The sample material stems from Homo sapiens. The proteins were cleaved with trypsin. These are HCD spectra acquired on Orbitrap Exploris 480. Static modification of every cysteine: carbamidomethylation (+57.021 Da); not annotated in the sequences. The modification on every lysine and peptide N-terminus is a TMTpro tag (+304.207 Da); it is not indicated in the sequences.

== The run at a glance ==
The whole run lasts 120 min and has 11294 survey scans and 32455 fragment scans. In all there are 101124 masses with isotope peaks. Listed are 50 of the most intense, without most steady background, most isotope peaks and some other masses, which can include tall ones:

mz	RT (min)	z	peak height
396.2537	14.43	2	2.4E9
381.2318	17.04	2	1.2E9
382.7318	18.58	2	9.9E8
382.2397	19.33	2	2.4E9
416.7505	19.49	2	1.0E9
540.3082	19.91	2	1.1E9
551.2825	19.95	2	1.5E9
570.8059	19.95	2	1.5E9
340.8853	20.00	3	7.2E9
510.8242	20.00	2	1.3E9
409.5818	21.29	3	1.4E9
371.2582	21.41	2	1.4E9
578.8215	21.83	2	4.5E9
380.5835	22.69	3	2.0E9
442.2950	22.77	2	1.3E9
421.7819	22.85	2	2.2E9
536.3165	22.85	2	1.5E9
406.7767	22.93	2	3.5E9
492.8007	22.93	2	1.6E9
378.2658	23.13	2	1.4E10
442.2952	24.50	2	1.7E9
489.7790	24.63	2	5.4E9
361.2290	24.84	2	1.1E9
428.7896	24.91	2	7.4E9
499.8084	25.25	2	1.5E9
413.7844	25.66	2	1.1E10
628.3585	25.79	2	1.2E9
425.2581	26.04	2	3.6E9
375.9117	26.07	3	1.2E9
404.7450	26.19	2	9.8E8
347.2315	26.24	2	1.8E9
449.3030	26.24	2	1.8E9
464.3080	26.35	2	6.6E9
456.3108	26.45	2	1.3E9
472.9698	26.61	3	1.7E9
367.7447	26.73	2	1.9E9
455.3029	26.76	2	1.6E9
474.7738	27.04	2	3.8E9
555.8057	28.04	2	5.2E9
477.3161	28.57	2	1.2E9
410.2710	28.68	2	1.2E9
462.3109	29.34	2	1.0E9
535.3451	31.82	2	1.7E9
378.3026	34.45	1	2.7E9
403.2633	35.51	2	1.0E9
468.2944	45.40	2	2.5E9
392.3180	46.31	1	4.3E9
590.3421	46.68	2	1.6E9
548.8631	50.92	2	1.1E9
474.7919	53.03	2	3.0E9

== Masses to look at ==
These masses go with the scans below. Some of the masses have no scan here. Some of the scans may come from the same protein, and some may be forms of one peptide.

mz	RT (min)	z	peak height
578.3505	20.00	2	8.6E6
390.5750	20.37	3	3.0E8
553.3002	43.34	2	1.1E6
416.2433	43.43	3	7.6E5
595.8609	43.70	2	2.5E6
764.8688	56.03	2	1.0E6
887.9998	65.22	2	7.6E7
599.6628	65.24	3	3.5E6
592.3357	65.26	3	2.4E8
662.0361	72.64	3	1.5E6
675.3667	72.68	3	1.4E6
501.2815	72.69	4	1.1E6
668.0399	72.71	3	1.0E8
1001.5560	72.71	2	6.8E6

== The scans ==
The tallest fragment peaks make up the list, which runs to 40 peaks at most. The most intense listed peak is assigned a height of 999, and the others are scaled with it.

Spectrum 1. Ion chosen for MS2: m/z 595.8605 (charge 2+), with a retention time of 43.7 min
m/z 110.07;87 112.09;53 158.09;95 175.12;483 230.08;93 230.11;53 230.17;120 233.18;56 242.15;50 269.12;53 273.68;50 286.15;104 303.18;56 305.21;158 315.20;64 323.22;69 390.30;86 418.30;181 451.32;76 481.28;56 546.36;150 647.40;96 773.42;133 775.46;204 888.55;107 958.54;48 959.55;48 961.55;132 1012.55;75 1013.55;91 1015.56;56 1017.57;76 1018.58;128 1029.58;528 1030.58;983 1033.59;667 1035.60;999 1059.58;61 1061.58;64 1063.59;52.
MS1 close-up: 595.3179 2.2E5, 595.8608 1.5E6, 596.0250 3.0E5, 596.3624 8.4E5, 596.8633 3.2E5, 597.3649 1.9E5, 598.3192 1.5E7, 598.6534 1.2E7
Interpreted peaks:
112.09 → immonium R-NH3
158.09 → y1-NH3
175.12 → y1
286.15 → y2-NH3
303.18 → y2
305.21 → intact tag
390.30 → a1
418.30 → b1
546.36 → b2
647.40 → b3
773.42 → y6
775.46 → b4
888.55 → b5
Shortlist:
  IQTQLQR, probability 99%

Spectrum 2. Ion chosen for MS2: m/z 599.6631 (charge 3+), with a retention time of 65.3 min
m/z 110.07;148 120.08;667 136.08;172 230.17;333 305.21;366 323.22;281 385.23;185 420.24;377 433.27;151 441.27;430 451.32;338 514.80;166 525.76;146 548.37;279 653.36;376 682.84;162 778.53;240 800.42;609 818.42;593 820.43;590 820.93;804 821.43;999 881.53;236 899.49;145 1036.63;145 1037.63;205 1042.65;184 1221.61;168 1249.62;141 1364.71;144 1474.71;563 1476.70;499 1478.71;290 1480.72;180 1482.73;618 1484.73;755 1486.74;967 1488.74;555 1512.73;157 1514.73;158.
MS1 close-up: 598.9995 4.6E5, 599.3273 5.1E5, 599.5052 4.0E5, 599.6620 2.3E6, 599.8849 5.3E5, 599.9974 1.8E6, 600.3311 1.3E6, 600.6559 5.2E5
Interpreted peaks:
120.08 → immonium F
136.08 → immonium Y
305.21 → intact tag
433.27 → b1
451.32 → y1
548.37 → y2
653.36 → b3
800.42 → b4
899.49 → b5
1221.61 → a8
1249.62 → b8
1364.71 → y9
Shortlist:
  QGYFVEAQPK and a sodium ion in place of a proton (+21.982 Da), position not fixed by the fragments, probability 90%

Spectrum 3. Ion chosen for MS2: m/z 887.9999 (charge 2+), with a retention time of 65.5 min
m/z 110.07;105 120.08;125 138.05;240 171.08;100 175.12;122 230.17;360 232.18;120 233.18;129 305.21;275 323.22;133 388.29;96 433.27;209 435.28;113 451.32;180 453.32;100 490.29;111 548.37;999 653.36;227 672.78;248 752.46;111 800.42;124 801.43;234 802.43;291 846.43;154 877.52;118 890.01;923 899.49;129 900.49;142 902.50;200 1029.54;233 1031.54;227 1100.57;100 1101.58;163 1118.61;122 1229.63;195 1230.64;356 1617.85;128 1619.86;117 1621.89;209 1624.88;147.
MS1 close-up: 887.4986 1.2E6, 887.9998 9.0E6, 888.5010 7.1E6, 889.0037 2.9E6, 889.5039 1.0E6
Relative to scan 2, the neutral mass is about 21.98 Da lighter. Shared peaks include that scan's b1, b3, b4, b5, y1 and y2.
Interpreted peaks:
120.08 → immonium F
305.21 → intact tag
433.27 → b1
451.32 → y1
490.29 → b2
548.37 → y2
653.36 → b3
800.42 → b4
899.49 → b5
900.49 → b5 M+1
Shortlist:
  QGYFVEAQPK, probability 99%

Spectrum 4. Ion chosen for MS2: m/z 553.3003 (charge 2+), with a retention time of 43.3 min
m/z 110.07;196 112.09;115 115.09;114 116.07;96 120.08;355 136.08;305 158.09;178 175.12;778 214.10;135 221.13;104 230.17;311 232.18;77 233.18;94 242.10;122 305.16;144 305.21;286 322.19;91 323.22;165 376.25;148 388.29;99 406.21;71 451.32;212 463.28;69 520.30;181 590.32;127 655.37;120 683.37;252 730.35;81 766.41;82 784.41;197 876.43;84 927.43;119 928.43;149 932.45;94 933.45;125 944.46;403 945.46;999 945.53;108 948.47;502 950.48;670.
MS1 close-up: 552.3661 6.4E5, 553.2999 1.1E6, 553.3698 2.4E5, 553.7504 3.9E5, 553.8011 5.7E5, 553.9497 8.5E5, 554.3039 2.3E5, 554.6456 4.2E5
Interpreted peaks:
112.09 → immonium R-NH3
120.08 → immonium F
136.08 → immonium Y
158.09 → y1-NH3
175.12 → y1
305.16 → y2-NH3
305.21 → intact tag
322.19 → y2
406.21 → y3-NH3
520.30 → b3
655.37 → a4
683.37 → b4
766.41 → b5-H2O
784.41 → b5
Shortlist:
  GGTYTFR, probability 40%
  ASGYFTR, probability 20%

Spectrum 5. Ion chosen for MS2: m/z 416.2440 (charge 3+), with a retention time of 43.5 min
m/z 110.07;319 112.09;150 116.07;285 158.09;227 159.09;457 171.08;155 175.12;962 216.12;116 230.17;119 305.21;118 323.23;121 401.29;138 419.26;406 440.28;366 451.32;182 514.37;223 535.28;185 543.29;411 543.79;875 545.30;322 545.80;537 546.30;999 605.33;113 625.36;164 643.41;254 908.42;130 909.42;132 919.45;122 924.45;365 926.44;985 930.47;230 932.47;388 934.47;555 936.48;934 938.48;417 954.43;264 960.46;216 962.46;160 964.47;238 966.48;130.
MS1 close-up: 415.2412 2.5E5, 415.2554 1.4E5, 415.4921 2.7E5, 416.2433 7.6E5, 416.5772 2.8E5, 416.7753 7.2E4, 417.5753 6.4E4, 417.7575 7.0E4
Interpreted peaks: nothing assigned
Shortlist: no peptide assigned

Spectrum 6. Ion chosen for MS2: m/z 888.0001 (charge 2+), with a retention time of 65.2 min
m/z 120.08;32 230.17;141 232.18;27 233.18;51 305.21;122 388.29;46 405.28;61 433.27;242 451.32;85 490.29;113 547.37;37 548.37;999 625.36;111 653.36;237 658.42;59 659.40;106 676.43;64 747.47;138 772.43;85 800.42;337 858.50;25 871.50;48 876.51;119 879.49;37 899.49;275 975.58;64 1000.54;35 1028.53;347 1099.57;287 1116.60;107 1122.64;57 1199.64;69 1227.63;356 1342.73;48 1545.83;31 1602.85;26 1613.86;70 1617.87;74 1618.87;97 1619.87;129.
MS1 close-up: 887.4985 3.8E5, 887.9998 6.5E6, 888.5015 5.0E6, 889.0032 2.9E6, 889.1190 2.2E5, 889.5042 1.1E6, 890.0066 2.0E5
The same precursor as scan 3 and at about the same time. Shared peaks include that scan's b1, b2, b3, b4, b5, y1 and y2.
Interpreted peaks:
120.08 → immonium F
305.21 → intact tag
405.28 → a1
433.27 → b1
451.32 → y1
490.29 → b2
548.37 → y2
625.36 → a3
653.36 → b3
658.42 → y3-H2O
659.40 → y3-NH3
676.43 → y3
747.47 → y4
772.43 → a4
800.42 → b4
858.50 → y5-H2O
871.50 → a5
876.51 → y5
879.49 → parent-NH3++
899.49 → b5
975.58 → y6
1000.54 → a6
1028.53 → b6
1099.57 → b7
1122.64 → y7
1199.64 → a8
1227.63 → b8
1342.73 → y9
Shortlist:
  QGYFVEAQPK, probability 99%

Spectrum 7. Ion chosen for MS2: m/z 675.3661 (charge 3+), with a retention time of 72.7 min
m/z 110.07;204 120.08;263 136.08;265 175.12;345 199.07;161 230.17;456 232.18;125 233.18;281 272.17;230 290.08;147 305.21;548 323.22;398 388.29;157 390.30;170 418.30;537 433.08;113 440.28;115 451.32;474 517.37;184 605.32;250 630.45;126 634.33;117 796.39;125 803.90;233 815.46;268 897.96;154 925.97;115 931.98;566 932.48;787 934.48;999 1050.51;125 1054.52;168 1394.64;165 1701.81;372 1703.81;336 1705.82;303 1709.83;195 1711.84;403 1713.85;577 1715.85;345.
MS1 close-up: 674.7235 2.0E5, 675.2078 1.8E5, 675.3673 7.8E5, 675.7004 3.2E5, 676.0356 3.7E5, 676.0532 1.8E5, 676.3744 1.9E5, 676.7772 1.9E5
Interpreted peaks:
136.08 → immonium Y
305.21 → intact tag
390.30 → a1
418.30 → b1
451.32 → y1
517.37 → b2
630.45 → b3
803.90 → y12++
815.46 → y5
1394.64 → y10
Shortlist:
  IVLGQEQDSYGGK and a sodium ion in place of a proton (+21.982 Da), position not fixed by the fragments, probability 40%

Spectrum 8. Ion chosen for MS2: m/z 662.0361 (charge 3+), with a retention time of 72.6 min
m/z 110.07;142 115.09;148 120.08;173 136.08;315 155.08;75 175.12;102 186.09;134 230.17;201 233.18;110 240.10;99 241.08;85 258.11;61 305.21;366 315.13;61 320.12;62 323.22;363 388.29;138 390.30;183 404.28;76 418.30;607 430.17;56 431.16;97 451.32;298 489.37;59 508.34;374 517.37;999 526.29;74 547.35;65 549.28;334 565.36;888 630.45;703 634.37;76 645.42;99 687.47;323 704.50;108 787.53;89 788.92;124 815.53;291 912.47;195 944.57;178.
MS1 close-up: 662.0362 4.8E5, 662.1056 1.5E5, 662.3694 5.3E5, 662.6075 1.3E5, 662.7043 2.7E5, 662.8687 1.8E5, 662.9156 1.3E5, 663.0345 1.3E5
Interpreted peaks:
136.08 → immonium Y
186.09 → internal-GQ
240.10 → internal-QE-H2O
258.11 → internal-QE
305.21 → intact tag
315.13 → internal-GQE
390.30 → a1
418.30 → b1
451.32 → y1
489.37 → a2
508.34 → y2
517.37 → b2
547.35 → y3-H2O
565.36 → y3
630.45 → b3
687.47 → b4
787.53 → a5
815.53 → b5
912.47 → y6
944.57 → b6
Shortlist:
  IVLGQEQDS[Dehydrated]YGGK, probability 45%
  IVLGQEQD[Dehydrated]SYGGK, probability 40%

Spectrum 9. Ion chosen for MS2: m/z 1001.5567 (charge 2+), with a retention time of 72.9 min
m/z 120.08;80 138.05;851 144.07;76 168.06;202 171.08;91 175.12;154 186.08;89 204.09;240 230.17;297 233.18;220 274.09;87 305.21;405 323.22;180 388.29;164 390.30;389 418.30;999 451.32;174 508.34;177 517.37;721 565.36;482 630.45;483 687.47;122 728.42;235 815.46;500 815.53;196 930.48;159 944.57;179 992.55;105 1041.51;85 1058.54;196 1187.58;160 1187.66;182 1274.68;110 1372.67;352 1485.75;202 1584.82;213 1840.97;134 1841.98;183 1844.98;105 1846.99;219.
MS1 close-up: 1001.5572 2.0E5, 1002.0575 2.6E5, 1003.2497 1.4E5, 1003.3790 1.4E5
Interpreted peaks:
305.21 → intact tag
390.30 → a1
418.30 → b1
451.32 → y1
508.34 → y2
517.37 → b2
565.36 → y3
630.45 → b3
687.47 → b4
728.42 → y4
815.46 → y5
815.53 → b5
930.48 → y6
944.57 → b6
992.55 → parent-H2O++
1041.51 → y7-NH3
1058.54 → y7
1187.58 → y8
1187.66 → b8
1274.68 → b9
1372.67 → y10
1485.75 → y11
1584.82 → y12
Shortlist:
  IVLGQEQDSYGGK, probability 99%

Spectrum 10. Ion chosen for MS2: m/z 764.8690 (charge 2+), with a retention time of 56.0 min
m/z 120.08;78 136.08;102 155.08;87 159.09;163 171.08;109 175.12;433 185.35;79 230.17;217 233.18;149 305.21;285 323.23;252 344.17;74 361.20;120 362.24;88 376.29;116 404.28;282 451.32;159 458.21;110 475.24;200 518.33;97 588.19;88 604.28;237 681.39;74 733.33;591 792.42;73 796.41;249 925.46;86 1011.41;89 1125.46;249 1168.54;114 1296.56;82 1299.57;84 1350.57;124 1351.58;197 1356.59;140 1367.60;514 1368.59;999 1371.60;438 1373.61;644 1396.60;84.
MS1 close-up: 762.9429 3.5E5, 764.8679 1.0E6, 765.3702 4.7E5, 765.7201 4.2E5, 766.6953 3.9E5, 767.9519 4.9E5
Interpreted peaks:
136.08 → immonium Y
159.09 → immonium W
175.12 → y1
305.21 → intact tag
344.17 → y2-NH3
361.20 → y2
376.29 → a1
404.28 → b1
458.21 → y3-NH3
475.24 → y3
518.33 → b2
604.28 → y4
681.39 → b3
733.33 → y5
796.41 → b4
925.46 → b5
1011.41 → y7
1125.46 → y8
1168.54 → b7
Shortlist:
  VNYDEENWR, probability 99%

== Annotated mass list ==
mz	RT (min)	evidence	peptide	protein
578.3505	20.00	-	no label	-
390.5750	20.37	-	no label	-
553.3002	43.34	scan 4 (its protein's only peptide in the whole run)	GGTYTFR (only a guess)	OBSCN, if the peptide is right (rests on one peptide)
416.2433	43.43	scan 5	no label	-
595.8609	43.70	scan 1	IQTQLQR	ANPEP
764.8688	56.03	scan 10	VNYDEENWR	ANPEP
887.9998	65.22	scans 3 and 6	QGYFVEAQPK	APCS
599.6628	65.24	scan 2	QGYFVEAQPK + a sodium ion in place of a proton (+21.982 Da) (site open)	APCS
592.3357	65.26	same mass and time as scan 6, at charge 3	QGYFVEAQPK	APCS
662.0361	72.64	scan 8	IVLGQEQDS[Dehydrated]YGGK (site uncertain)	APCS
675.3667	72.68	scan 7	IVLGQEQDSYGGK and a sodium ion in place of a proton (+21.982 Da), position not fixed by the fragments (only a guess)	APCS, if the peptide is right
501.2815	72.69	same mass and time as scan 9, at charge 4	IVLGQEQDSYGGK	APCS
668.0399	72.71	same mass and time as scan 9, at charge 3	IVLGQEQDSYGGK	APCS
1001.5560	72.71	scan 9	IVLGQEQDSYGGK	APCS

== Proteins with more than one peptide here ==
- Scans 1 and 10: 2 peptides of Aminopeptidase N (ANPEP, P15144). These scans cover residues 632-640 and 642-648 of its 967 residues.
- Scans 2, 3, 6, 8 and 9: 2 peptides of Serum amyloid P-component (APCS, P02743). These scans cover residues 140-162 of its 223 residues. Scan 7 may belong here too.